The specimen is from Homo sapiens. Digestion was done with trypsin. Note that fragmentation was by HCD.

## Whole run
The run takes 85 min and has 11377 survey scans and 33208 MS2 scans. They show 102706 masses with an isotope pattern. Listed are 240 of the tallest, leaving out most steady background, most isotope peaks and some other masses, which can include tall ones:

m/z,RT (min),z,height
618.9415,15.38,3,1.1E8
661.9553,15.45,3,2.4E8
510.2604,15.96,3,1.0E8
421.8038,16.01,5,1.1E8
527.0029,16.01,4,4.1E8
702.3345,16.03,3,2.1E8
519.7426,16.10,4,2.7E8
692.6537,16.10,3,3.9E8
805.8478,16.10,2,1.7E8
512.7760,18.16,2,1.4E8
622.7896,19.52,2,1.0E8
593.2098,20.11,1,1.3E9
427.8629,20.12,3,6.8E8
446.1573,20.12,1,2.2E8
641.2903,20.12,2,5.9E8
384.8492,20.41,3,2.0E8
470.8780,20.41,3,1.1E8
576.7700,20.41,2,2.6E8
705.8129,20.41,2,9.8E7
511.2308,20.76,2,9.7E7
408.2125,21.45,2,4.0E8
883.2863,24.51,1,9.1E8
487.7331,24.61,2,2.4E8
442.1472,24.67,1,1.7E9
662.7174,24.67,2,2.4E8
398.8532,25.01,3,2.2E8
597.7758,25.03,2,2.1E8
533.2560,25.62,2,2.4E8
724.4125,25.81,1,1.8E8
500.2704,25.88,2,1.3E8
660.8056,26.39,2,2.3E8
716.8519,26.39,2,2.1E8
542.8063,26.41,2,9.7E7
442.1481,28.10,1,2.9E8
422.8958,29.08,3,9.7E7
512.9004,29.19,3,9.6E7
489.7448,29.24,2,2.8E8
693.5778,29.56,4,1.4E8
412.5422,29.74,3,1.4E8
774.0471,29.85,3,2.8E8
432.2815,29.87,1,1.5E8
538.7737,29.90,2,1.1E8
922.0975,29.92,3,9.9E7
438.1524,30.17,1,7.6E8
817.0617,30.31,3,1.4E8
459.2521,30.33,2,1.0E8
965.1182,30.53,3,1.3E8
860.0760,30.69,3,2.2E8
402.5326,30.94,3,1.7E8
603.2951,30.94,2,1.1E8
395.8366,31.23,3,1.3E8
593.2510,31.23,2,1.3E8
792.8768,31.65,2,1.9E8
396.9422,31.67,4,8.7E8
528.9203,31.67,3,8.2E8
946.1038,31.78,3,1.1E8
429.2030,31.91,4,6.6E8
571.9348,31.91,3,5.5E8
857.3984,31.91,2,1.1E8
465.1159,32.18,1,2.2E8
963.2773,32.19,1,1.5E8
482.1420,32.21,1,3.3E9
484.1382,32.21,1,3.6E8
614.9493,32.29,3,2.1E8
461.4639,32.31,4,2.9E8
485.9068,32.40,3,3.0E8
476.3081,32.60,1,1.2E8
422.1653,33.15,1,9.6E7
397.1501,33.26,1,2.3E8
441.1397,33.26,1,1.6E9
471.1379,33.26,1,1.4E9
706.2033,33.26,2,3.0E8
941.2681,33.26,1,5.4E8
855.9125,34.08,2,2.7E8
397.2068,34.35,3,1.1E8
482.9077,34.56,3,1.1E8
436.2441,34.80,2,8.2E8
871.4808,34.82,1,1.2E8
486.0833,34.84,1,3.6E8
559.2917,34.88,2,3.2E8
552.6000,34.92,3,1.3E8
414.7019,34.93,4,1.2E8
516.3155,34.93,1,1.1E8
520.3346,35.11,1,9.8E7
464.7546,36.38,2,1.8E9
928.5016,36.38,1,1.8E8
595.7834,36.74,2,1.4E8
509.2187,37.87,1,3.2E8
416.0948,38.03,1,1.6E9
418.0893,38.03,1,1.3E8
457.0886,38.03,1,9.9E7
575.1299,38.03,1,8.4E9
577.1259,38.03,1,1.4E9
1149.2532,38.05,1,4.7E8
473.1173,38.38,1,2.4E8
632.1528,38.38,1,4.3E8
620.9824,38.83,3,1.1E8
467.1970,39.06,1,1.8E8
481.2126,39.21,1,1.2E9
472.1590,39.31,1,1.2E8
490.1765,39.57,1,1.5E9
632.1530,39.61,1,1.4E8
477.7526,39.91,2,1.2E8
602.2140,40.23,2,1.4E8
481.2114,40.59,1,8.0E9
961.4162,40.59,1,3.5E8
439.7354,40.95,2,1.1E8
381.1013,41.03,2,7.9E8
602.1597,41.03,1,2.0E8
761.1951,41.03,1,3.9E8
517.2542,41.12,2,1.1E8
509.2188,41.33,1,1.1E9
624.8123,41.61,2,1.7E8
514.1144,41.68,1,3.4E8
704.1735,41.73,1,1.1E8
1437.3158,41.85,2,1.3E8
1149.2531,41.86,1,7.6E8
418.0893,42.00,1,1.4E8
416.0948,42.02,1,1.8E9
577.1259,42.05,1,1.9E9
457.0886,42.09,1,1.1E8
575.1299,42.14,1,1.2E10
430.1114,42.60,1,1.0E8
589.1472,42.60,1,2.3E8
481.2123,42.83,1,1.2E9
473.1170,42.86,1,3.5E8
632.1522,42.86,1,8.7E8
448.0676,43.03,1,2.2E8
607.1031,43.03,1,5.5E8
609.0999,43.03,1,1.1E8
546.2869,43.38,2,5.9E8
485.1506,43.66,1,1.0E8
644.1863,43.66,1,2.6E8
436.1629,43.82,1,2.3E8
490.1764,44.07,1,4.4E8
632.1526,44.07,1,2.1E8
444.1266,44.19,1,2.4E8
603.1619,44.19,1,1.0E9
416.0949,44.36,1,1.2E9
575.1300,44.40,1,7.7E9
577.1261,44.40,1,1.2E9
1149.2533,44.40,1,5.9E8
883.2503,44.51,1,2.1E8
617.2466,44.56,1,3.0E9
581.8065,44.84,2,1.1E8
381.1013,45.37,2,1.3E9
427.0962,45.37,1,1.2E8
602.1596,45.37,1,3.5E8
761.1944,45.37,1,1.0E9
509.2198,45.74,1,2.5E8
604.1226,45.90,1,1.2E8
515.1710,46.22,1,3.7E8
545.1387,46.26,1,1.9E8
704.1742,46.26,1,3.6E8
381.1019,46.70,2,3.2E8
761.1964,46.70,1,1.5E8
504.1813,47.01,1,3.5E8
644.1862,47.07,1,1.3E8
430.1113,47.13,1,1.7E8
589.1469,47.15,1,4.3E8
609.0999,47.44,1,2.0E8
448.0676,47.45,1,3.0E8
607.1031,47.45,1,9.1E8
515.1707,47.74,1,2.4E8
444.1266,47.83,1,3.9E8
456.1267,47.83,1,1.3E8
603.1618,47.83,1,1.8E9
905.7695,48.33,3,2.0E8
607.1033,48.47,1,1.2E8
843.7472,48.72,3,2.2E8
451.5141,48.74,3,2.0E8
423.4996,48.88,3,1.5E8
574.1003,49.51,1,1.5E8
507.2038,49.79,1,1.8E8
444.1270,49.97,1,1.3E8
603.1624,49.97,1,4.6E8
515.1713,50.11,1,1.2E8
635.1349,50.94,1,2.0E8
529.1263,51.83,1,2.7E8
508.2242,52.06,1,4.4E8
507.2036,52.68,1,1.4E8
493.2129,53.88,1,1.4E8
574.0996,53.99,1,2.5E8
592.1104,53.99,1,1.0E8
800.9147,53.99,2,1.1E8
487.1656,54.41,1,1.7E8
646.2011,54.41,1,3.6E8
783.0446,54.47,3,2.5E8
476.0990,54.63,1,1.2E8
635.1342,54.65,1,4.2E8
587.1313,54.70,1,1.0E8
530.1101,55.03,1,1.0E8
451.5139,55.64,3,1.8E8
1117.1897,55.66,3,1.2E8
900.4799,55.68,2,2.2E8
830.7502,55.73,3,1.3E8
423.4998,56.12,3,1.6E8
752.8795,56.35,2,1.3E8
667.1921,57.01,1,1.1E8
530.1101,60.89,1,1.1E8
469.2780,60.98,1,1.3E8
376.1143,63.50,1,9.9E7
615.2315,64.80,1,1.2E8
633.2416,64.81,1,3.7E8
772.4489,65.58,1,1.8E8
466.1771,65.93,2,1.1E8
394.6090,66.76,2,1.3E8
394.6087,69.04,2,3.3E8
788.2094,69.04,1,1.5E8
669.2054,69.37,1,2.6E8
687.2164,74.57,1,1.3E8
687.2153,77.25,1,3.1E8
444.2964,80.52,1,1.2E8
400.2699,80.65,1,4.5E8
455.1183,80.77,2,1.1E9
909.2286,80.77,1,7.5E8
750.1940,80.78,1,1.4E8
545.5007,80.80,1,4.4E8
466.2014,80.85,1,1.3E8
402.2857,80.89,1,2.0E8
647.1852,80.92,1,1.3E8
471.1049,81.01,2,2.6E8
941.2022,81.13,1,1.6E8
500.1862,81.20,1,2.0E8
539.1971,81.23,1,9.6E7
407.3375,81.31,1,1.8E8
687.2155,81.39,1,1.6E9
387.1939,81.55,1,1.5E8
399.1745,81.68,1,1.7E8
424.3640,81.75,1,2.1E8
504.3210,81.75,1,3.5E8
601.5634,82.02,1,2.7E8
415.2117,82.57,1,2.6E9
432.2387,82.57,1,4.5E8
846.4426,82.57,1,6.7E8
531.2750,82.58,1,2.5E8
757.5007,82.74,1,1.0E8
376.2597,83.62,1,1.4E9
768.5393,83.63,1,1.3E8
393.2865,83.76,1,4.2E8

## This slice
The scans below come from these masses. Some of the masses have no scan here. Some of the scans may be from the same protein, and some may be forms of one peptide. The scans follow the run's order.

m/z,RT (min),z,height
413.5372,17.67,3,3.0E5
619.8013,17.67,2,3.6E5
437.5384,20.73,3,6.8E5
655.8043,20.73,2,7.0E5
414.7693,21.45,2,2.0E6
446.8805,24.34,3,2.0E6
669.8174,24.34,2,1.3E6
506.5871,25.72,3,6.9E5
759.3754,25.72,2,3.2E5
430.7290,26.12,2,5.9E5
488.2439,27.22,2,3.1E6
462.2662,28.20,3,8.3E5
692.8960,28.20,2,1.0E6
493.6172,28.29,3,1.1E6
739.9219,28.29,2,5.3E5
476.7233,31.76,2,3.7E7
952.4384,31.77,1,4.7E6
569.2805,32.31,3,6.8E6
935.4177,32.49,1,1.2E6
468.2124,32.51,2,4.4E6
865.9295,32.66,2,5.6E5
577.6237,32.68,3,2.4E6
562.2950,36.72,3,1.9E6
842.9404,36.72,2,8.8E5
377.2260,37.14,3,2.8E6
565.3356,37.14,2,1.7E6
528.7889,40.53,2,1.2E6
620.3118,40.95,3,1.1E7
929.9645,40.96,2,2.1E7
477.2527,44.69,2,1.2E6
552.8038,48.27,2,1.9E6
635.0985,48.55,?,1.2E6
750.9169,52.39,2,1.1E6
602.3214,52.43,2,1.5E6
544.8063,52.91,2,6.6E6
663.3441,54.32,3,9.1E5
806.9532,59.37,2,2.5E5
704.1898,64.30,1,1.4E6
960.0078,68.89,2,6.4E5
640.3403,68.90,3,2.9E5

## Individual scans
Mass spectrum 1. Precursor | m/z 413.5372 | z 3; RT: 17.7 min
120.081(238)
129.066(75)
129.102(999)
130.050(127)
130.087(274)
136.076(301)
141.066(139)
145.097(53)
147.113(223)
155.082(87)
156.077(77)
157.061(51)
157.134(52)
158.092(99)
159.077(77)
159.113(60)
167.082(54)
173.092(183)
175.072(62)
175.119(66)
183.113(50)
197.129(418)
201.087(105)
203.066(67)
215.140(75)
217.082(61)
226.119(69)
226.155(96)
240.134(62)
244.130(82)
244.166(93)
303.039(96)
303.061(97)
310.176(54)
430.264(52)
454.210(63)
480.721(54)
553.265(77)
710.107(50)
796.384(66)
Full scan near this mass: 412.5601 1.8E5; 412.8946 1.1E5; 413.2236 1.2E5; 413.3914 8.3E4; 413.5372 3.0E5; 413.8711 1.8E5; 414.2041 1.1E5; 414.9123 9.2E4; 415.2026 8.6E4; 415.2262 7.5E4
Suggested sequence: ELAEDKENYK (0.85)
Explained peaks: 129.102 (y(1)-H2O) | 130.087 (y(1)-NH3) | 136.076 (immonium Y) | 147.113 (y(1)) | 215.140 (a(2)) | 310.176 (y(2)) | 454.210 (y(7)-H2O++) | 553.265 (y(4)) | 796.384 (y(6))

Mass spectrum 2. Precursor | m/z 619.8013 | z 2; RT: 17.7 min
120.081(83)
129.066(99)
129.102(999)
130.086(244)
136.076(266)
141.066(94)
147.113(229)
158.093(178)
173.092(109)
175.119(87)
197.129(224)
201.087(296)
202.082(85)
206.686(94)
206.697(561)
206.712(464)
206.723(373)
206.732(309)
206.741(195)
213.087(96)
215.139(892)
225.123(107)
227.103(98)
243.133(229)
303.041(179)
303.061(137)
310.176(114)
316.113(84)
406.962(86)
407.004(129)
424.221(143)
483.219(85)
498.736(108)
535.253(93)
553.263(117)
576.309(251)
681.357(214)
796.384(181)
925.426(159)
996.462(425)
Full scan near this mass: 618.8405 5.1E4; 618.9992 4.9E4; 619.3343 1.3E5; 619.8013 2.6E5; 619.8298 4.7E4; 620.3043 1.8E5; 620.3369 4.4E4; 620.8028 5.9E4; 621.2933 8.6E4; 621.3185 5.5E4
The same neutral mass as scan 1, in a different charge state and at about the same time. Shared peaks include that scan's y(1), y(2), y(4) and y(6).
Suggested sequence: ELAEDKENYK (0.99)
Explained peaks: 129.102 (y(1)-H2O) | 130.086 (y(1)-NH3) | 136.076 (immonium Y) | 147.113 (y(1)) | 215.139 (a(2)) | 225.123 (b(2)-H2O) | 243.133 (b(2)) | 310.176 (y(2)) | 316.113 (internal-AED) | 424.221 (y(3)) | 498.736 (y(8)++) | 535.253 (y(4)-H2O) | 553.263 (y(4)) | 681.357 (y(5)) | 796.384 (y(6)) | 925.426 (y(7)) | 996.462 (y(8))

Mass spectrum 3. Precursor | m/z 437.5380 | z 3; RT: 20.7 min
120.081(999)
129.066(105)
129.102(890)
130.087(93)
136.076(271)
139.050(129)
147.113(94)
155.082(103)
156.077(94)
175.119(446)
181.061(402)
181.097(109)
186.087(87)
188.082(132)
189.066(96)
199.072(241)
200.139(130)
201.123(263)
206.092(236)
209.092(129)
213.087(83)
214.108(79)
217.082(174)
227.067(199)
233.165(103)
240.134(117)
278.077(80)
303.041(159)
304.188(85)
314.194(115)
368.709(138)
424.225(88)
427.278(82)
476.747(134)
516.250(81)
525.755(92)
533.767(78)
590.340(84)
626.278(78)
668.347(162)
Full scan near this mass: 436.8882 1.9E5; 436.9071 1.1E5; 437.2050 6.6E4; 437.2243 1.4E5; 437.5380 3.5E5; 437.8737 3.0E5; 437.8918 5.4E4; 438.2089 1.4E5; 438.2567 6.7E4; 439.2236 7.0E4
Suggested sequence: EDNSEEYIRR (0.99)
Explained peaks: 136.076 (immonium Y) | 175.119 (y(1)) | 217.082 (a(2)) | 227.067 (b(2)-H2O) | 304.188 (y(4)++) | 314.194 (y(2)-NH3) | 368.709 (y(5)++) | 424.225 (y(6)-H2O++) | 427.278 (y(3)-NH3) | 476.747 (y(7)++) | 533.767 (y(8)++) | 590.340 (y(4)-NH3)

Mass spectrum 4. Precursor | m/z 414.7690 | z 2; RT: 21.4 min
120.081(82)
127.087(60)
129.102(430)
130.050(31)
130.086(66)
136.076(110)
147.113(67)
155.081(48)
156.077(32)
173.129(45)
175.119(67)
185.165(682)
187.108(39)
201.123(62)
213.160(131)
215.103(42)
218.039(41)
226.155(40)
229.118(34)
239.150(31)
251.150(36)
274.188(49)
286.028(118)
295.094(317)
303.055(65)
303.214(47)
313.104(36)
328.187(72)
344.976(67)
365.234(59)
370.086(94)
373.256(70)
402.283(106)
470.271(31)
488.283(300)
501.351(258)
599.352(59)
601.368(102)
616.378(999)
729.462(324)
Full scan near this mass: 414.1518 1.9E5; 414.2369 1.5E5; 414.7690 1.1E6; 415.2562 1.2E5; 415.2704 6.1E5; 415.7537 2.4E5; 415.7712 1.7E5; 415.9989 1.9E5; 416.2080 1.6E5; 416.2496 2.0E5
Suggested sequence: VLDVVRK (0.99)
Explained peaks: 129.102 (y(1)-H2O) | 130.086 (y(1)-NH3) | 147.113 (y(1)) | 185.165 (a(2)) | 187.108 (internal-DV-CO) | 201.123 (internal-LD-CO) | 213.160 (b(2)) | 215.103 (internal-DV) | 229.118 (internal-LD) | 303.214 (y(2)) | 328.187 (b(3)) | 365.234 (y(6)++) | 402.283 (y(3)) | 470.271 (internal-DVVR) | 501.351 (y(4)) | 599.352 (y(5)-NH3) | 616.378 (y(5)) | 729.462 (y(6))

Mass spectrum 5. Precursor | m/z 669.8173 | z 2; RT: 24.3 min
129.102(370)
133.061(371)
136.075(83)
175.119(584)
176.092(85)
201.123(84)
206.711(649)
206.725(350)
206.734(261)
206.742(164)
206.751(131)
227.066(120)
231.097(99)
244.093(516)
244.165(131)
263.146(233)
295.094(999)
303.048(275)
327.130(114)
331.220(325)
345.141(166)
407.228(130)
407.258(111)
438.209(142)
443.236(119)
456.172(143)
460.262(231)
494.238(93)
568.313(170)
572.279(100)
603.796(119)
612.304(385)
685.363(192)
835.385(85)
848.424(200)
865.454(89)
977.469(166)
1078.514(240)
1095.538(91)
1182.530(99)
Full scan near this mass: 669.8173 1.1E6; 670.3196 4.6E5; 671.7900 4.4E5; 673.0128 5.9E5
Suggested sequence: DQTEYLEERR (0.99)
Explained peaks: 136.075 (immonium Y) | 175.119 (y(1)) | 227.066 (b(2)-NH3) | 231.097 (internal-TE) | 244.093 (b(2)) | 327.130 (b(3)-H2O) | 331.220 (y(2)) | 345.141 (b(3)) | 443.236 (y(3)-NH3) | 456.172 (b(4)-H2O) | 460.262 (y(3)) | 572.279 (y(4)-NH3) | 603.796 (y(9)-NH3++) | 612.304 (y(9)++) | 685.363 (y(5)-NH3) | 848.424 (y(6)-NH3) | 865.454 (y(6)) | 977.469 (y(7)-NH3) | 1078.514 (y(8)-NH3) | 1095.538 (y(8))

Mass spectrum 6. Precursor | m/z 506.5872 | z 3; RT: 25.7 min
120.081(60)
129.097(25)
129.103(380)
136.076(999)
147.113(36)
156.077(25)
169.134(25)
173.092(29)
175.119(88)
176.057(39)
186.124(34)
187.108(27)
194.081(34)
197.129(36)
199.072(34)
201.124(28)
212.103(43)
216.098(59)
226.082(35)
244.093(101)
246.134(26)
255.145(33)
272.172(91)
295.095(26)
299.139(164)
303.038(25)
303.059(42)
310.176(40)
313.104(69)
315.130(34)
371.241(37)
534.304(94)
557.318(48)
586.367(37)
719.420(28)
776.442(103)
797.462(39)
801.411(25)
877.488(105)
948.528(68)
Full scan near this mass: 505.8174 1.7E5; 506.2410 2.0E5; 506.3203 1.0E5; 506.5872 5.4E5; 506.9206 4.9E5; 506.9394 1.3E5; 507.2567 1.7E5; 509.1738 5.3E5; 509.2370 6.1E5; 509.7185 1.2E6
Suggested sequence: YYNEATGGKYVPR (0.99)
Explained peaks: 136.076 (immonium Y) | 169.134 (internal-VP-CO) | 173.092 (internal-AT) | 175.119 (y(1)) | 186.124 (y(3)++) | 197.129 (internal-VP) | 216.098 (internal-TGG) | 226.082 (internal-NE-H2O) | 244.093 (internal-NE) | 255.145 (y(2)-NH3) | 272.172 (y(2)) | 299.139 (a(2)) | 315.130 (internal-NEA) | 371.241 (y(3)) | 534.304 (y(4)) | 719.420 (y(6)) | 776.442 (y(7)) | 877.488 (y(8)) | 948.528 (y(9))

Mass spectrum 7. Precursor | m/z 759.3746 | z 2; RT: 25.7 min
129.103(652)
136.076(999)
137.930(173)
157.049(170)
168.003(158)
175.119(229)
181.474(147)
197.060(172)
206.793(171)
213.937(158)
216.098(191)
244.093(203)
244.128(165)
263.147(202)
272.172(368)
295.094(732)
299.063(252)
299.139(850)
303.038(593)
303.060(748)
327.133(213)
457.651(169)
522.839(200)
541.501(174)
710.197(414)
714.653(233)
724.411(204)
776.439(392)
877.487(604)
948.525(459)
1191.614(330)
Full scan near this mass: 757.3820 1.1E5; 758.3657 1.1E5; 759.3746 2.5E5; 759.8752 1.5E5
Same neutral mass as scan 6, in a different charge state and at about the same time. Shared peaks include scan 6's y(1), y(2), y(7), y(8) and y(9).
Suggested sequence: YYNEATGGKYVPR (0.99)
Explained peaks: 136.076 (immonium Y) | 175.119 (y(1)) | 216.098 (internal-TGG) | 244.093 (internal-NE) | 272.172 (y(2)) | 299.139 (a(2)) | 327.133 (b(2)) | 776.439 (y(7)) | 877.487 (y(8)) | 948.525 (y(9)) | 1191.614 (y(11))

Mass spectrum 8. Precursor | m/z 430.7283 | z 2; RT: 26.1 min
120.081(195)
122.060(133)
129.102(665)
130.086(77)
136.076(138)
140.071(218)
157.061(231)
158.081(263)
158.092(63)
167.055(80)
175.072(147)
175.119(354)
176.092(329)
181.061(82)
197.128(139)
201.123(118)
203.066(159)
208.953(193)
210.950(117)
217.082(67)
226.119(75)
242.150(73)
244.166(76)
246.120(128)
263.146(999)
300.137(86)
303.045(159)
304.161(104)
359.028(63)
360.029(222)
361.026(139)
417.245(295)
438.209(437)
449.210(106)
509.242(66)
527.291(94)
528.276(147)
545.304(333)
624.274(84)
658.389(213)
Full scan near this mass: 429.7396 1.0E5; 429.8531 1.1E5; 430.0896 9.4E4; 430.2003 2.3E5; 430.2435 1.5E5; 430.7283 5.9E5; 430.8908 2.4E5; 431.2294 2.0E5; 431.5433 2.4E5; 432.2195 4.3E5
Suggested sequence: SDLQLER (0.99)
Explained peaks: 158.092 (y(1)-NH3) | 175.072 (a(2)) | 175.119 (y(1)) | 203.066 (b(2)) | 304.161 (y(2)) | 417.245 (y(3)) | 527.291 (y(4)-H2O) | 528.276 (y(4)-NH3) | 545.304 (y(4)) | 658.389 (y(5))

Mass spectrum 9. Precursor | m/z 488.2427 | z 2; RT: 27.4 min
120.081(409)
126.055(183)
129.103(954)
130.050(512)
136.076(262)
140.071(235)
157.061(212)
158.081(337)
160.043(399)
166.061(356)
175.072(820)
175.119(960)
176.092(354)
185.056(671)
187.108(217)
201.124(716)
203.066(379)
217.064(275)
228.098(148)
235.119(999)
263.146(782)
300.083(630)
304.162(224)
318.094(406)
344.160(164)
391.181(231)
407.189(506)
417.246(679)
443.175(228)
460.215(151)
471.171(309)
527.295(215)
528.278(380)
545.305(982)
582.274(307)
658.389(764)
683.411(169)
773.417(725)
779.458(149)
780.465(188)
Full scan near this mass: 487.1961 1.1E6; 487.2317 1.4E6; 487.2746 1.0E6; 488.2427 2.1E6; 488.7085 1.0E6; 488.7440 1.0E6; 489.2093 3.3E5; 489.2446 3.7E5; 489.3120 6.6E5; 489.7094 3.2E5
Against scan 8, this peptide measures about 115.03 Da heavier. The peaks in common include scan 8's y(1), y(2), y(3), y(4) and y(5). Moved by the same mass: scan 8's b(2) to 318.094 (b(3) here).
Suggested sequence: DSDLQLER (0.99)
Explained peaks: 175.072 (a(2)) | 175.119 (y(1)) | 185.056 (b(2)-H2O) | 203.066 (b(2)) | 300.083 (b(3)-H2O) | 304.162 (y(2)) | 318.094 (b(3)) | 417.246 (y(3)) | 527.295 (y(4)-H2O) | 528.278 (y(4)-NH3) | 545.305 (y(4)) | 658.389 (y(5)) | 773.417 (y(6))

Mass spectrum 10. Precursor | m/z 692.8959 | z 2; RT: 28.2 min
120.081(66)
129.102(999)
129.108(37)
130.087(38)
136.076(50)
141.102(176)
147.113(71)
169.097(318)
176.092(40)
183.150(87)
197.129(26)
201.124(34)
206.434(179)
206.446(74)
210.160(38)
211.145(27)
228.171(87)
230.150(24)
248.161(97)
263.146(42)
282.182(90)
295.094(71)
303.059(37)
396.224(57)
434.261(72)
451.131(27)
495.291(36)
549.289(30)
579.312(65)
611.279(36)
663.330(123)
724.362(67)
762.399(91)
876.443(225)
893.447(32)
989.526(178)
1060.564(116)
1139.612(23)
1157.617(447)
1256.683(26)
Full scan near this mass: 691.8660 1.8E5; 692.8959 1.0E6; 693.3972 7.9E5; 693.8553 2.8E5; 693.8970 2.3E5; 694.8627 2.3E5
Suggested sequence: KVPAINVNDSVTK (0.99)
Explained peaks: 129.102 (y(1)-H2O) | 130.087 (y(1)-NH3) | 141.102 (internal-PA-CO) | 147.113 (y(1)) | 169.097 (internal-PA) | 197.129 (internal-VP) | 201.124 (internal-VT) | 210.160 (b(2)-H2O) | 211.145 (b(2)-NH3) | 228.171 (b(2)) | 230.150 (y(2)-H2O) | 248.161 (y(2)) | 282.182 (internal-PAI) | 396.224 (internal-PAIN) | 434.261 (y(4)) | 495.291 (internal-PAINV) | 549.289 (y(5)) | 579.312 (y(11)++) | 663.330 (y(6)) | 762.399 (y(7)) | 876.443 (y(8)) | 989.526 (y(9)) | 1060.564 (y(10)) | 1139.612 (y(11)-H2O) | 1157.617 (y(11)) | 1256.683 (y(12))

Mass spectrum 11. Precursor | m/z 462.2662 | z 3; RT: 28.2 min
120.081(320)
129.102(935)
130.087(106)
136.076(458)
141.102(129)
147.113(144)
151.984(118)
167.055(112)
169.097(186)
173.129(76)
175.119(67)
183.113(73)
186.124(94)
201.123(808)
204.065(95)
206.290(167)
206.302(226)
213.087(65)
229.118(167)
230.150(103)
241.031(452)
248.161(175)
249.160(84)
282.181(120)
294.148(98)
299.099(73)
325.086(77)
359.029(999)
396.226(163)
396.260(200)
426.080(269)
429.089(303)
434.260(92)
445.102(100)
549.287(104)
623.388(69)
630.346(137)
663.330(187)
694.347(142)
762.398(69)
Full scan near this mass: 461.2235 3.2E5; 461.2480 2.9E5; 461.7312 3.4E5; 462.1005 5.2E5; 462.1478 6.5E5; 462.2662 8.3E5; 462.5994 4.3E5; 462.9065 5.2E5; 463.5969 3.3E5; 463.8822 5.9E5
Same neutral mass as scan 10, in a different charge state and at about the same time. Shared peaks include that scan's y(1), y(2), y(4), y(5), y(6) and y(7).
Suggested sequence: KVPAINVNDSVTK (0.90)
Explained peaks: 129.102 (y(1)-H2O) | 130.087 (y(1)-NH3) | 147.113 (y(1)) | 230.150 (y(2)-H2O) | 248.161 (y(2)) | 396.260 (b(4)) | 434.260 (y(4)) | 549.287 (y(5)) | 623.388 (b(6)) | 663.330 (y(6)) | 762.398 (y(7))

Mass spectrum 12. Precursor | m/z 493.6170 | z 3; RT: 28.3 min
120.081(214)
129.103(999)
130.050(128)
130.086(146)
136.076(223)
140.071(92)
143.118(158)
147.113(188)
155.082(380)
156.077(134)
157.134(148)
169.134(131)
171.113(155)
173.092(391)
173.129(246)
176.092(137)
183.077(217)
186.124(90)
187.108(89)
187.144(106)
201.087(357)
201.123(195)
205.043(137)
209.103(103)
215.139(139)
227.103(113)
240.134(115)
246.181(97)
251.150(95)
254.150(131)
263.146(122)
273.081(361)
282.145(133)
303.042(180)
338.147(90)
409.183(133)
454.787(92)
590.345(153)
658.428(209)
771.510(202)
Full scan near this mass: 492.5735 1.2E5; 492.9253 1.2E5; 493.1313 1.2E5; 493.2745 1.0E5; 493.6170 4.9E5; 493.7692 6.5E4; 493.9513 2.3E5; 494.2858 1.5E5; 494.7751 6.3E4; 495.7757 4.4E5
Suggested sequence: EAVAEAHLGKLNVK (0.99)
Explained peaks: 129.103 (y(1)-H2O) | 130.086 (y(1)-NH3) | 147.113 (y(1)) | 173.092 (a(2)) | 183.077 (b(2)-H2O) | 201.087 (b(2)) | 246.181 (y(2)) | 282.145 (b(3)-H2O) | 338.147 (internal-EAH) | 409.183 (internal-AEAH) | 454.787 (y(8)++) | 590.345 (y(11)++) | 658.428 (y(6)) | 771.510 (y(7))

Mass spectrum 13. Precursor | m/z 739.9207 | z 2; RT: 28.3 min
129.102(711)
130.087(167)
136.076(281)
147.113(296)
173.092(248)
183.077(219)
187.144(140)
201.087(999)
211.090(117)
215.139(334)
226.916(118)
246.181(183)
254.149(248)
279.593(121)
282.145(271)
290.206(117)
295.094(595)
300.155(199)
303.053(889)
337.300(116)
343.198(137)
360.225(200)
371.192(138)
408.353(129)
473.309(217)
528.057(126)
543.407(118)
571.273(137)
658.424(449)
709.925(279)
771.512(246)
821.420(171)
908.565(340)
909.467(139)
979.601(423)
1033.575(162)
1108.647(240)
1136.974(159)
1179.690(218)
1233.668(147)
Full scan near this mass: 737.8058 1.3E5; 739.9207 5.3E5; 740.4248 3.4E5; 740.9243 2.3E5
Same neutral mass as scan 12, in a different charge state and at about the same time. The peaks in common include scan 12's b(2), y(1), y(2), y(6) and y(7).
Suggested sequence: EAVAEAHLGKLNVK (0.99)
Explained peaks: 129.102 (y(1)-H2O) | 130.087 (y(1)-NH3) | 147.113 (y(1)) | 173.092 (a(2)) | 183.077 (b(2)-H2O) | 201.087 (b(2)) | 246.181 (y(2)) | 282.145 (b(3)-H2O) | 300.155 (b(3)) | 343.198 (y(3)-NH3) | 360.225 (y(3)) | 371.192 (b(4)) | 473.309 (y(4)) | 571.273 (b(6)) | 658.424 (y(6)) | 771.512 (y(7)) | 821.420 (b(8)) | 908.565 (y(8)) | 979.601 (y(9)) | 1108.647 (y(10)) | 1179.690 (y(11)) | 1233.668 (b(12))

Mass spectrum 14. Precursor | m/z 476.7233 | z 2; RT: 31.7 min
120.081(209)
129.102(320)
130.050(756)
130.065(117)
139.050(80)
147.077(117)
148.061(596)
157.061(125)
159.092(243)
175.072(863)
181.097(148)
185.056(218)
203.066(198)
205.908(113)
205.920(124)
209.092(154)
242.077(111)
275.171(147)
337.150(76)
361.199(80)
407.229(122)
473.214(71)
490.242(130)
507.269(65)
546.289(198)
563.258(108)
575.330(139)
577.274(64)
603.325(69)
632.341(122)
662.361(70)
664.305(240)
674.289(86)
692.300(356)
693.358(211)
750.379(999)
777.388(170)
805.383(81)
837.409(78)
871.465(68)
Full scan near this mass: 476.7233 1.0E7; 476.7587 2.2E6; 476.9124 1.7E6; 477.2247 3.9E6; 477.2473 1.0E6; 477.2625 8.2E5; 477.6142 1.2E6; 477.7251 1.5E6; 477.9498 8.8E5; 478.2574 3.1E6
Suggested sequence: DYQRELE (0.98)
Explained peaks: 130.050 (y(1)-H2O) | 148.061 (y(1)) | 546.289 (y(4)) | 563.258 (b(4)) | 577.274 (internal-YQRE) | 664.305 (a(5)) | 674.289 (b(5)-H2O) | 692.300 (b(5)) | 777.388 (a(6)) | 805.383 (b(6)) | 837.409 (y(6))

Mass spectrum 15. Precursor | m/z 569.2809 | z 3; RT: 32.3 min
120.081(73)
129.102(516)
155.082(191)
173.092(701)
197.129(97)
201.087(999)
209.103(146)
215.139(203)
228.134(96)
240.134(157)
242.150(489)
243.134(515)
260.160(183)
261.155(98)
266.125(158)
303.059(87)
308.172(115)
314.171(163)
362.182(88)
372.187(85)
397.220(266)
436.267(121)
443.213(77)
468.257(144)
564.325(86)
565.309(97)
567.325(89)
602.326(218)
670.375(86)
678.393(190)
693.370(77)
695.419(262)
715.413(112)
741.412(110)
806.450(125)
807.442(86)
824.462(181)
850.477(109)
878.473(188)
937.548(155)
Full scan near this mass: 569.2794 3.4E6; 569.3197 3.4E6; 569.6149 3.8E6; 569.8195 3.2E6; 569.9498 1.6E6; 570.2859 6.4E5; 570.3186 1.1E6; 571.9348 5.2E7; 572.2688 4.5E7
Suggested sequence: MKEVDEQMLNVQNK (0.60)
Explained peaks: 129.102 (y(1)-H2O) | 261.155 (y(2)) | 372.187 (y(3)-NH3) | 602.326 (y(5)) | 715.413 (y(6))

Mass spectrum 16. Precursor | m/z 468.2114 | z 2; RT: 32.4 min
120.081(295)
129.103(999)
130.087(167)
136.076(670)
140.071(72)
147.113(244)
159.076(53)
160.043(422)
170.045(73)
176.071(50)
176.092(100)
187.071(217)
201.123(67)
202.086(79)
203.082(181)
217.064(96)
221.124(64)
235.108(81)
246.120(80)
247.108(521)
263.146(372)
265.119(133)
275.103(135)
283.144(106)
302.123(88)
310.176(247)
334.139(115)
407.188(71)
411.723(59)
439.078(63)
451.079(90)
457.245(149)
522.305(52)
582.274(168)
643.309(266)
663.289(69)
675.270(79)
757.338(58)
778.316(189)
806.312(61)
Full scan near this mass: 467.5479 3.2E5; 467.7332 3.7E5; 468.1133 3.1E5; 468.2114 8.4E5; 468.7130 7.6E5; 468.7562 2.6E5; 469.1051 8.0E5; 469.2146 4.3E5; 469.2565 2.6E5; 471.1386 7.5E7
Suggested sequence: EYGEFYK (0.98)
Explained peaks: 120.081 (immonium F) | 129.103 (y(1)-H2O) | 130.087 (y(1)-NH3) | 136.076 (immonium Y) | 147.113 (y(1)) | 265.119 (a(2)) | 275.103 (b(2)-H2O) | 310.176 (y(2)) | 334.139 (internal-GEF) | 457.245 (y(3)) | 643.309 (y(5))

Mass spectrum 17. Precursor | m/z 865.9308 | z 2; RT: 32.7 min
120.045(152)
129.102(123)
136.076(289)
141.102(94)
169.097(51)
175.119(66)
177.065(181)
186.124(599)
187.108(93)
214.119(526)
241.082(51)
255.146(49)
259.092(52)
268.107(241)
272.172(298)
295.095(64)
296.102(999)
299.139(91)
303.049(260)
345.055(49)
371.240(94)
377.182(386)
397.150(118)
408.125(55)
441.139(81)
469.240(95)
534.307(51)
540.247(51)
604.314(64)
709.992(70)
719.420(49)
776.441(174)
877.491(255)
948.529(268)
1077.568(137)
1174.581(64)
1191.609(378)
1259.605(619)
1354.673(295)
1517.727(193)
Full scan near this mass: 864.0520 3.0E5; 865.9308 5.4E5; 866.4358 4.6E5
Compared with scan 6, this peptide measures about 213.11 Da heavier. Shared peaks include that scan's y(1), y(2), y(3), y(4), y(6), y(7), y(8) and y(9).
Suggested sequence: NVYYNEATGGKYVPR (0.99)
Explained peaks: 136.076 (immonium Y) | 175.119 (y(1)) | 186.124 (a(2)) | 214.119 (b(2)) | 255.146 (y(2)-NH3) | 272.172 (y(2)) | 371.240 (y(3)) | 377.182 (b(3)) | 534.307 (y(4)) | 540.247 (b(4)) | 719.420 (y(6)) | 776.441 (y(7)) | 877.491 (y(8)) | 948.529 (y(9)) | 1077.568 (y(10)) | 1174.581 (y(11)-NH3) | 1191.609 (y(11)) | 1354.673 (y(12)) | 1517.727 (y(13))

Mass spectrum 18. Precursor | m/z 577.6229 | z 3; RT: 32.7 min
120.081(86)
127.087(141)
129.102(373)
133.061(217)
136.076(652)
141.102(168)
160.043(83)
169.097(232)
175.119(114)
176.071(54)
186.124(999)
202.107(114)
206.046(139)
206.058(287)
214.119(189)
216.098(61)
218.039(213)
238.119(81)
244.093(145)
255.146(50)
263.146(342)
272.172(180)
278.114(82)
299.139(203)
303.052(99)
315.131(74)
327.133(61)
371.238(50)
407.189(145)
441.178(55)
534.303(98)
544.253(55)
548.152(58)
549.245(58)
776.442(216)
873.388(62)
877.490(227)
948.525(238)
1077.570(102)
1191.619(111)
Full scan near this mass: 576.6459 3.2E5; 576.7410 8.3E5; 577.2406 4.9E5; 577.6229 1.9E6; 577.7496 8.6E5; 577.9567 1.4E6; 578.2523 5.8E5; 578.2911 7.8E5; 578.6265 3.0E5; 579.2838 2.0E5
Same neutral mass as scan 17, at another charge and at about the same time. Shared peaks include scan 17's y(2), y(3), y(4), y(7), y(8), y(9), y(10) and y(11).
Suggested sequence: NVYYNEATGGKYVPR (0.99)
Explained peaks: 136.076 (immonium Y) | 175.119 (y(1)) | 186.124 (y(3)++) | 214.119 (b(2)) | 216.098 (internal-TGG) | 244.093 (internal-NE) | 255.146 (y(2)-NH3) | 272.172 (y(2)) | 278.114 (internal-YN) | 299.139 (internal-YY-CO) | 315.131 (internal-NEA) | 327.133 (internal-YY) | 371.238 (y(3)) | 441.178 (internal-YYN) | 534.303 (y(4)) | 776.442 (y(7)) | 877.490 (y(8)) | 948.525 (y(9)) | 1077.570 (y(10)) | 1191.619 (y(11))

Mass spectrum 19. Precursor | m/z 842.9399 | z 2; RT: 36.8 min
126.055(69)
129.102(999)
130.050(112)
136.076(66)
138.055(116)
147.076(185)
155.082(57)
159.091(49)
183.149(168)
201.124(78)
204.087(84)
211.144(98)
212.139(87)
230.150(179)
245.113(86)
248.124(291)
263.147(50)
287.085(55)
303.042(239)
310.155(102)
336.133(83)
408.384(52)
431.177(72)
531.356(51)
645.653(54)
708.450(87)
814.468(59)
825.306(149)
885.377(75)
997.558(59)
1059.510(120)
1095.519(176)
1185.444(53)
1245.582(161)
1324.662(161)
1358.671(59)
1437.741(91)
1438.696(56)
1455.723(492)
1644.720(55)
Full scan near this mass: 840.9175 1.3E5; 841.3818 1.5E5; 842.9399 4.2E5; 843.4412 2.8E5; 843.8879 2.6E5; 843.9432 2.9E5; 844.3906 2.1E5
Suggested sequence: TKPIWTRNPDDITQ (0.99)
Explained peaks: 130.050 (y(1)-NH3) | 147.076 (y(1)) | 159.091 (immonium W) | 212.139 (b(2)-H2O) | 230.150 (b(2)) | 248.124 (y(2)) | 997.558 (b(8)) | 1059.510 (y(9)) | 1245.582 (y(10)) | 1324.662 (b(11)) | 1358.671 (y(11)) | 1437.741 (b(12)) | 1438.696 (y(12)-NH3) | 1455.723 (y(12))

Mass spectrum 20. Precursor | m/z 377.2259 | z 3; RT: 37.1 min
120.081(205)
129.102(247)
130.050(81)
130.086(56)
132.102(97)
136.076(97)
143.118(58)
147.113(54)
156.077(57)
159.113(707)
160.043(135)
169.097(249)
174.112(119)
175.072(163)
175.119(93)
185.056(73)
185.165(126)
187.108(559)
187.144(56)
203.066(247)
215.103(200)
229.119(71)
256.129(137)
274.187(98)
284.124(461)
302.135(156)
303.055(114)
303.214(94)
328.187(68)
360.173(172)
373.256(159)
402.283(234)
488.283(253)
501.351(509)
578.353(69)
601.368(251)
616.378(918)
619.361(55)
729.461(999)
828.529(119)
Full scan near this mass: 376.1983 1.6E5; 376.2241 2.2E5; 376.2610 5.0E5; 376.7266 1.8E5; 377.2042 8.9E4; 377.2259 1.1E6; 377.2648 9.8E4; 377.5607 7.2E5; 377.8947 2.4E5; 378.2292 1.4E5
Relative to scan 4, the neutral mass is about 301.13 Da heavier. Shared peaks include scan 4's y(1), y(2), y(3), y(4), y(5) and y(6).
Suggested sequence: VDSVLDVVRK (0.99)
Explained peaks: 129.102 (y(1)-H2O) | 130.086 (y(1)-NH3) | 147.113 (y(1)) | 175.072 (internal-DS-CO) | 185.056 (internal-DS-H2O) | 187.108 (a(2)) | 203.066 (internal-DS) | 215.103 (b(2)) | 229.119 (internal-LD) | 284.124 (b(3)-H2O) | 302.135 (b(3)) | 303.214 (y(2)) | 328.187 (internal-VLD) | 402.283 (y(3)) | 501.351 (y(4)) | 616.378 (y(5)) | 729.461 (y(6)) | 828.529 (y(7))

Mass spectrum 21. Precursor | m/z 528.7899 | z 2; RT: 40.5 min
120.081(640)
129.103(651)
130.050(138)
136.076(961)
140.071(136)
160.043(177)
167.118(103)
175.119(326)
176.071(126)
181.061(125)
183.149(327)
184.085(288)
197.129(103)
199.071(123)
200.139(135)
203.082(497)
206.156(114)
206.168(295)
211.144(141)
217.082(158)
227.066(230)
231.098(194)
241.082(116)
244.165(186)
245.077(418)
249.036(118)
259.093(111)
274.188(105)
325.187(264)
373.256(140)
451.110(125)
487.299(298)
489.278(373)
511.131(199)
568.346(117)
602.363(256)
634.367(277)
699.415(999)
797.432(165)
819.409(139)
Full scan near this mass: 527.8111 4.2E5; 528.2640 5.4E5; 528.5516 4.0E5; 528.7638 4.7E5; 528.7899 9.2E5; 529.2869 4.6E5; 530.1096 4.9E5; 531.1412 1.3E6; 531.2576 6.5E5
Suggested sequence: EDLPLNISR (0.95)
Explained peaks: 175.119 (y(1)) | 217.082 (a(2)) | 227.066 (b(2)-H2O) | 245.077 (b(2)) | 325.187 (internal-PLN) | 489.278 (y(4)) | 602.363 (y(5)) | 699.415 (y(6))

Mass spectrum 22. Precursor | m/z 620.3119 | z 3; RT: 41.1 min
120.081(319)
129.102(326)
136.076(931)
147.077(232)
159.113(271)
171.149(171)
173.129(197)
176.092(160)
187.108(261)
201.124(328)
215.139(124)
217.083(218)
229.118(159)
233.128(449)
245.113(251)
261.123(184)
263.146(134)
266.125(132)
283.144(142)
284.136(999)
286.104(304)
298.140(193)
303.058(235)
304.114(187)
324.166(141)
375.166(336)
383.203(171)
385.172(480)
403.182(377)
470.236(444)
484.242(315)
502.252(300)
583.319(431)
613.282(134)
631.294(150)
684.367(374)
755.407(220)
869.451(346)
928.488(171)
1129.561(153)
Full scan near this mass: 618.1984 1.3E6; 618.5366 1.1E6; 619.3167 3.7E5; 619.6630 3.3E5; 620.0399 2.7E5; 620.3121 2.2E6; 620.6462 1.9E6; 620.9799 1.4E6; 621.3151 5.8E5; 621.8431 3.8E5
Suggested sequence: VSDTVVEPYNATLSVHQ (0.99)
Explained peaks: 136.076 (immonium Y) | 147.077 (y(1)) | 159.113 (a(2)) | 173.129 (internal-TV-CO) | 187.108 (b(2)) | 201.124 (internal-TV) | 215.139 (internal-TL) | 217.083 (internal-DT) | 229.118 (internal-VE) | 233.128 (internal-PY-CO) | 261.123 (internal-PY) | 266.125 (y(2)-H2O) | 284.136 (y(2)) | 286.104 (internal-SDT-H2O) | 304.114 (internal-SDT) | 324.166 (internal-SVH) | 375.166 (internal-PYN) | 383.203 (y(3)) | 385.172 (b(4)-H2O) | 403.182 (b(4)) | 470.236 (y(4)) | 484.242 (b(5)-H2O) | 502.252 (b(5)) | 583.319 (y(5)) | 684.367 (y(6)) | 755.407 (y(7)) | 869.451 (y(8)) | 1129.561 (y(10))

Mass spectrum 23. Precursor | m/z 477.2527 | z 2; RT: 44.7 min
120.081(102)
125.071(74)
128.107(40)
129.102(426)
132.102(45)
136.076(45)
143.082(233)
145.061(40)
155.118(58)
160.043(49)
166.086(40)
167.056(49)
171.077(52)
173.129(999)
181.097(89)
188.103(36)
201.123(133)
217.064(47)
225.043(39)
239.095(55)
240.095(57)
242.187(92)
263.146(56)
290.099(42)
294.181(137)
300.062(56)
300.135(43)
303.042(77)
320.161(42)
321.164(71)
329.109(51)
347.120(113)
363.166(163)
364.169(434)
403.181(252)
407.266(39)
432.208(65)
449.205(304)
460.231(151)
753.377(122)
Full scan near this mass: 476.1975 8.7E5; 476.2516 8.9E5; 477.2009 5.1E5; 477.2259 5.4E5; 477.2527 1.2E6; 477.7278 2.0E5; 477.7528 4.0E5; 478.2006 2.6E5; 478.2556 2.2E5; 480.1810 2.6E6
Suggested sequence: SLGSSDLKF (0.75)
Explained peaks: 120.081 (immonium F) | 166.086 (y(1)) | 173.129 (a(2)) | 201.123 (b(2)) | 290.099 (internal-SSD) | 294.181 (y(2)) | 347.120 (internal-GSSD) | 403.181 (internal-SSDL) | 407.266 (y(3)) | 432.208 (b(5)) | 753.377 (y(7))

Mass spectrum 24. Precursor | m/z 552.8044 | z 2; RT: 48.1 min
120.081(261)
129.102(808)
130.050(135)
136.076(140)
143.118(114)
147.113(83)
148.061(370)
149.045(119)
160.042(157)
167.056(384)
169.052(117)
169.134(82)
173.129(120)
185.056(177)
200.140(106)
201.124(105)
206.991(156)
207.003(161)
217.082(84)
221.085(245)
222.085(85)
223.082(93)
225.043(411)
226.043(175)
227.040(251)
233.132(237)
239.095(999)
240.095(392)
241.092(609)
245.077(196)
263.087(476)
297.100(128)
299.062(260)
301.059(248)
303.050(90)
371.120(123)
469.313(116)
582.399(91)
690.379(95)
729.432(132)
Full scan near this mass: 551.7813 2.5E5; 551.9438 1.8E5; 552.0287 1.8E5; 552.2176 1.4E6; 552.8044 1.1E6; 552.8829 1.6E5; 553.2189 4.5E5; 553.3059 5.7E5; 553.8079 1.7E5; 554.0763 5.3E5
Suggested sequence: M[Oxidation]IKLGLGIDE (0.75)
Explained peaks: 130.050 (y(1)-H2O) | 148.061 (y(1)) | 233.132 (a(2)) | 245.077 (y(2)-H2O) | 263.087 (y(2)) | 729.432 (b(7))

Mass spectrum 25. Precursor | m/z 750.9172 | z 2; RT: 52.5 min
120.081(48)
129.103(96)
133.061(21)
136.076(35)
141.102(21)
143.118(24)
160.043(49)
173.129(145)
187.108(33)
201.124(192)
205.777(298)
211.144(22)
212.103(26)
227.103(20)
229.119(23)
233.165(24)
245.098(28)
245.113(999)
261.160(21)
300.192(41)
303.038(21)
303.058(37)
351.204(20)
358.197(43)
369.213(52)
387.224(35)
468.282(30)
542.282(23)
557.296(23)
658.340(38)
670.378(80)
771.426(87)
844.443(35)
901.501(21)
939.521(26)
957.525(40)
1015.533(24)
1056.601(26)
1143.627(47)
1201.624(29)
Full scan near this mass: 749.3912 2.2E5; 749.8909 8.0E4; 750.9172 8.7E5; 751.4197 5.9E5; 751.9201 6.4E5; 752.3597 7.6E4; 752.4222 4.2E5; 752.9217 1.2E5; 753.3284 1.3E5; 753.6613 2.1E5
Suggested sequence: SLVSVTKEGLELPE (0.99)
Explained peaks: 173.129 (a(2)) | 187.108 (internal-VS) | 201.124 (b(2)) | 211.144 (internal-LP) | 227.103 (y(2)-H2O) | 245.113 (y(2)) | 300.192 (b(3)) | 358.197 (y(3)) | 369.213 (b(4)-H2O) | 387.224 (b(4)) | 468.282 (b(5)-H2O) | 901.501 (b(9)) | 1015.533 (y(9)) | 1143.627 (b(11)) | 1201.624 (y(11))

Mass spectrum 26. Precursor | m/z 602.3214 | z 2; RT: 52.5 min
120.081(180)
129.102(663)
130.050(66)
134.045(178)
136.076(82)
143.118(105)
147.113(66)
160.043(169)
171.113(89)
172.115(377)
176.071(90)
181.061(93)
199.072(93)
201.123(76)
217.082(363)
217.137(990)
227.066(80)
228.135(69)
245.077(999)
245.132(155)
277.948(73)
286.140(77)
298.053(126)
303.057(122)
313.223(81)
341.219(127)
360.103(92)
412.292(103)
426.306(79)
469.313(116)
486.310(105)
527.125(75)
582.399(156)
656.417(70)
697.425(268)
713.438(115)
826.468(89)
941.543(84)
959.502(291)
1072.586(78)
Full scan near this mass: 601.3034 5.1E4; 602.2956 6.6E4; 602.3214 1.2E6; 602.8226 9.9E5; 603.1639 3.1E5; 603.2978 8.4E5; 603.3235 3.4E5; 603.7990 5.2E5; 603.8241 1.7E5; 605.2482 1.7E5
Suggested sequence: MIKLGLGIDED (0.99)
Explained peaks: 134.045 (y(1)) | 143.118 (internal-LG-CO) | 171.113 (internal-LG) | 217.137 (a(2)) | 228.135 (internal-GLG) | 245.077 (y(2)-H2O) | 245.132 (b(2)) | 286.140 (internal-GID) | 341.219 (internal-LGLG) | 360.103 (y(3)-H2O) | 412.292 (internal-IKLG) | 486.310 (b(4)) | 656.417 (b(6)) | 713.438 (b(7)) | 941.543 (b(9)) | 959.502 (y(9)) | 1072.586 (y(10))

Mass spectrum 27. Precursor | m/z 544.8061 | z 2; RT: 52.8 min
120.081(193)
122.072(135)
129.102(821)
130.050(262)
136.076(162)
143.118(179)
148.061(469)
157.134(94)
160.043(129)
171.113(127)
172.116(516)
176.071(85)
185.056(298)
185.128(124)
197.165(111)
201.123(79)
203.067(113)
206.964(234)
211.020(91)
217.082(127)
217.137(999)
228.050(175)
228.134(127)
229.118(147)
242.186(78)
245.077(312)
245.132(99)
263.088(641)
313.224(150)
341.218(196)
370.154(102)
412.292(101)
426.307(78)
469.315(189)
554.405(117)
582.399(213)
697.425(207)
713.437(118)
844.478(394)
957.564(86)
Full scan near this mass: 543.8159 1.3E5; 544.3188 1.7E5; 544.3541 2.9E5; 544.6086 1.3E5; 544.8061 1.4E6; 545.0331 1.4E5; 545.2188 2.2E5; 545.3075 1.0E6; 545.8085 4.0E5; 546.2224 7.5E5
Against scan 26, the neutral mass is about 115.03 Da lighter. Recurring here: that scan's b(2) and b(7). Shifted by that mass: that scan's y(9) to 844.478 (y(8) here), y(10) to 957.564 (y(9) here).
Suggested sequence: MIKLGLGIDE (0.99)
Explained peaks: 130.050 (y(1)-H2O) | 148.061 (y(1)) | 217.137 (a(2)) | 228.134 (internal-GLG) | 245.077 (y(2)-H2O) | 245.132 (b(2)) | 263.088 (y(2)) | 341.218 (internal-LGLG) | 412.292 (internal-IKLG) | 713.437 (b(7)) | 844.478 (y(8)) | 957.564 (y(9))

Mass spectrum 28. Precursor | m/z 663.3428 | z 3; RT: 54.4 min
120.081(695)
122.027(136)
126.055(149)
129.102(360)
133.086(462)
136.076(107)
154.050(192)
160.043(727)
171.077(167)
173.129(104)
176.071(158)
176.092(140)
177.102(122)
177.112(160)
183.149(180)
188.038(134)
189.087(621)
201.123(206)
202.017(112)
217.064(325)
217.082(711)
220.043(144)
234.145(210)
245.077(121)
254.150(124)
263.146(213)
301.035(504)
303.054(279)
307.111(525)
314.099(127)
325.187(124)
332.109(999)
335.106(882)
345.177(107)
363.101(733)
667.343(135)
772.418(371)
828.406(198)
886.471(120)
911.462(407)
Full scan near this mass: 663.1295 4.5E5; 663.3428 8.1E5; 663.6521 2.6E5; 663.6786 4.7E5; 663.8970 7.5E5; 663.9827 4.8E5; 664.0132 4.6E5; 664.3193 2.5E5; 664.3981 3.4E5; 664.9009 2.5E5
Suggested sequence: SEDLPLNISREMLQQSK (0.90)
Explained peaks: 129.102 (y(1)-H2O) | 189.087 (a(2)) | 217.082 (b(2)) | 234.145 (y(2)) | 314.099 (b(3)-H2O) | 325.187 (internal-PLN) | 332.109 (b(3)) | 345.177 (y(3)-NH3) | 667.343 (y(11)++) | 772.418 (y(13)++) | 886.471 (y(15)++)

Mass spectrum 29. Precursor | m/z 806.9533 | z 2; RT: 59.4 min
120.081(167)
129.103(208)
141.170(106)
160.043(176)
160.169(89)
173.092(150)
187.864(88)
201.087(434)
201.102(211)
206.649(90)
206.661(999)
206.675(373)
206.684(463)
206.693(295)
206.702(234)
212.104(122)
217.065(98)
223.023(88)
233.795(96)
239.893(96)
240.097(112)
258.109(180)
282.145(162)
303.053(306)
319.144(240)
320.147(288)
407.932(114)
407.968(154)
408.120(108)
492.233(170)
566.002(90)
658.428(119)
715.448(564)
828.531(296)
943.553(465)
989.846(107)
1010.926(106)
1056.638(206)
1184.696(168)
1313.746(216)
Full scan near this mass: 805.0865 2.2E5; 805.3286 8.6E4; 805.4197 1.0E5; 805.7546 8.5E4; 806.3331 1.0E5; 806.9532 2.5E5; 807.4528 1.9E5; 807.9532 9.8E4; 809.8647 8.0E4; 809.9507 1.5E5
Suggested sequence: EAVEQIDIGGVTLLR (0.99)
Explained peaks: 173.092 (a(2)) | 201.087 (b(2)) | 282.145 (b(3)-H2O) | 658.428 (y(6)) | 715.448 (y(7)) | 828.531 (y(8)) | 943.553 (y(9)) | 1056.638 (y(10)) | 1184.696 (y(11)) | 1313.746 (y(12))

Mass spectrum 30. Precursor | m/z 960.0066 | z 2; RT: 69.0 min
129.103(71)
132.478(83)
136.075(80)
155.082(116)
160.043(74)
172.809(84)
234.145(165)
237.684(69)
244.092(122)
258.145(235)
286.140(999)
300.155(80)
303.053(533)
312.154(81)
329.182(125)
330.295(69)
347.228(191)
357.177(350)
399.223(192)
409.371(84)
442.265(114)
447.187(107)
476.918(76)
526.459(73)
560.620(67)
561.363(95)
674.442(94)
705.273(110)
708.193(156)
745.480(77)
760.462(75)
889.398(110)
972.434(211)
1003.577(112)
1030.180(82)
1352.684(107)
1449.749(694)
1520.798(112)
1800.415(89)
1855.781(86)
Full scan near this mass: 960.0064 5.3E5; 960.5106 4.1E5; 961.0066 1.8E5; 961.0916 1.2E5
Suggested sequence: DGIIAPGYEEEALTILSK (0.99)
Explained peaks: 129.103 (y(1)-H2O) | 136.075 (immonium Y) | 155.082 (internal-PG) | 234.145 (y(2)) | 258.145 (a(3)) | 286.140 (b(3)) | 347.228 (y(3)) | 399.223 (b(4)) | 447.187 (internal-PGYE) | 561.363 (y(5)) | 674.442 (y(6)) | 705.273 (internal-PGYEEE) | 745.480 (y(7)) | 1003.577 (y(9)) | 1352.684 (y(12)) | 1449.749 (y(13)) | 1520.798 (y(14))

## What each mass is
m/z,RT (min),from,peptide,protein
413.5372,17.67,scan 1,ELAEDKENYK,HSP90AB1 (or a close relative)
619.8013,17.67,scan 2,ELAEDKENYK,HSP90AB1 (or a close relative)
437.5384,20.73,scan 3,EDNSEEYIRR,CSE1L
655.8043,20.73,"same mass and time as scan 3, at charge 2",EDNSEEYIRR,CSE1L
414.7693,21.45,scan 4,VLDVVRK,TUBB4B (or a close relative)
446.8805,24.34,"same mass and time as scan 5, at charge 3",DQTEYLEERR,HSP90AB1 (or a close relative)
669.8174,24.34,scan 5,DQTEYLEERR,HSP90AB1 (or a close relative)
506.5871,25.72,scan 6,YYNEATGGKYVPR,TUBB4B (or a close relative)
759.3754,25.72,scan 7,YYNEATGGKYVPR,TUBB4B (or a close relative)
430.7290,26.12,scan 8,SDLQLER,TUBB4B (or a close relative)
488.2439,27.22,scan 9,DSDLQLER,TUBB4B (or a close relative)
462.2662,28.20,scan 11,KVPAINVNDSVTK,AHCY
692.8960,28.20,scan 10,KVPAINVNDSVTK,AHCY
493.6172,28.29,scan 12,EAVAEAHLGKLNVK,AHCY
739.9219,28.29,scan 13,EAVAEAHLGKLNVK,AHCY
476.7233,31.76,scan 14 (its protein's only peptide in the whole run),DYQRELE,MYH10 (rests on one peptide)
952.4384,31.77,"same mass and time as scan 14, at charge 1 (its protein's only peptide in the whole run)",DYQRELE,MYH10 (rests on one peptide)
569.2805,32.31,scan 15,MKEVDEQMLNVQNK (uncertain),"TUBB4B (or a close relative), if the peptide is right"
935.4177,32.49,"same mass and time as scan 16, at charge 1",EYGEFYK,HSP90AB1 (or a close relative)
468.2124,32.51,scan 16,EYGEFYK,HSP90AB1 (or a close relative)
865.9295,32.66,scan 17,NVYYNEATGGKYVPR,TUBB4B
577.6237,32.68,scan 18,NVYYNEATGGKYVPR,TUBB4B
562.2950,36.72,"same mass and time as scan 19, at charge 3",TKPIWTRNPDDITQ,HSP90AB1 (or a close relative)
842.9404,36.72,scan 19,TKPIWTRNPDDITQ,HSP90AB1 (or a close relative)
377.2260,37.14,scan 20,VDSVLDVVRK,TUBB4B (or a close relative)
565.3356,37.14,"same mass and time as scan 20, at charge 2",VDSVLDVVRK,TUBB4B (or a close relative)
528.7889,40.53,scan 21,EDLPLNISR,HSP90AB1 (or a close relative)
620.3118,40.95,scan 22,VSDTVVEPYNATLSVHQ,TUBB4B (or a close relative)
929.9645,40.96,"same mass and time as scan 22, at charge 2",VSDTVVEPYNATLSVHQ,TUBB4B (or a close relative)
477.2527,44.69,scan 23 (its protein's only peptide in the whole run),SLGSSDLKF (uncertain),"HIBCH, if the peptide is right (rests on one peptide)"
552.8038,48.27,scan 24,M[Oxidation]IKLGLGIDE (uncertain),"HSP90AB1 (or a close relative), if the peptide is right"
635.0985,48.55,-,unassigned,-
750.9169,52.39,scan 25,SLVSVTKEGLELPE,HSP90AB1 (or a close relative)
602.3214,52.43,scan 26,MIKLGLGIDED,HSP90AB1 (or a close relative)
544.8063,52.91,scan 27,MIKLGLGIDE,HSP90AB1 (or a close relative)
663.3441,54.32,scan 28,SEDLPLNISREMLQQSK,HSP90AB1 (or a close relative)
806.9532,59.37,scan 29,EAVEQIDIGGVTLLR,ATIC
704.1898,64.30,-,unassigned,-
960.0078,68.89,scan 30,DGIIAPGYEEEALTILSK,ATIC
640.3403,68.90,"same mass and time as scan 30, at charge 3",DGIIAPGYEEEALTILSK,ATIC

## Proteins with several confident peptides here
- Scans 1, 2, 5, 16, 19, 21, 25, 26, 27 and 28: 9 peptides of Heat shock protein HSP 90-beta (HSP90AB1, P08238). These scans cover residues 188-197, 285-298, 300-306, 383-399, 418-427, 532-545 and 683-693 of its 724 residues. Each could also come from a close relative. Scan 24 may belong here too.
- Scans 4, 6, 7, 8, 9, 17, 18, 20 and 22: 7 peptides of Tubulin beta-4B chain (TUBB4B, P68371). These scans cover residues 39-46, 48-62, 113-122 and 175-191 of its 445 residues. 6 of the peptides could also come from a close relative. Scan 15 may belong here too.
- Scans 10, 11, 12 and 13: 2 peptides of Adenosylhomocysteinase (AHCY, P23526). These scans cover residues 174-186 and 392-405 of its 432 residues.
- Scans 29 and 30: 2 peptides of Bifunctional purine biosynthesis protein ATIC (ATIC, P31939). These scans cover residues 119-133 and 339-356 of its 592 residues.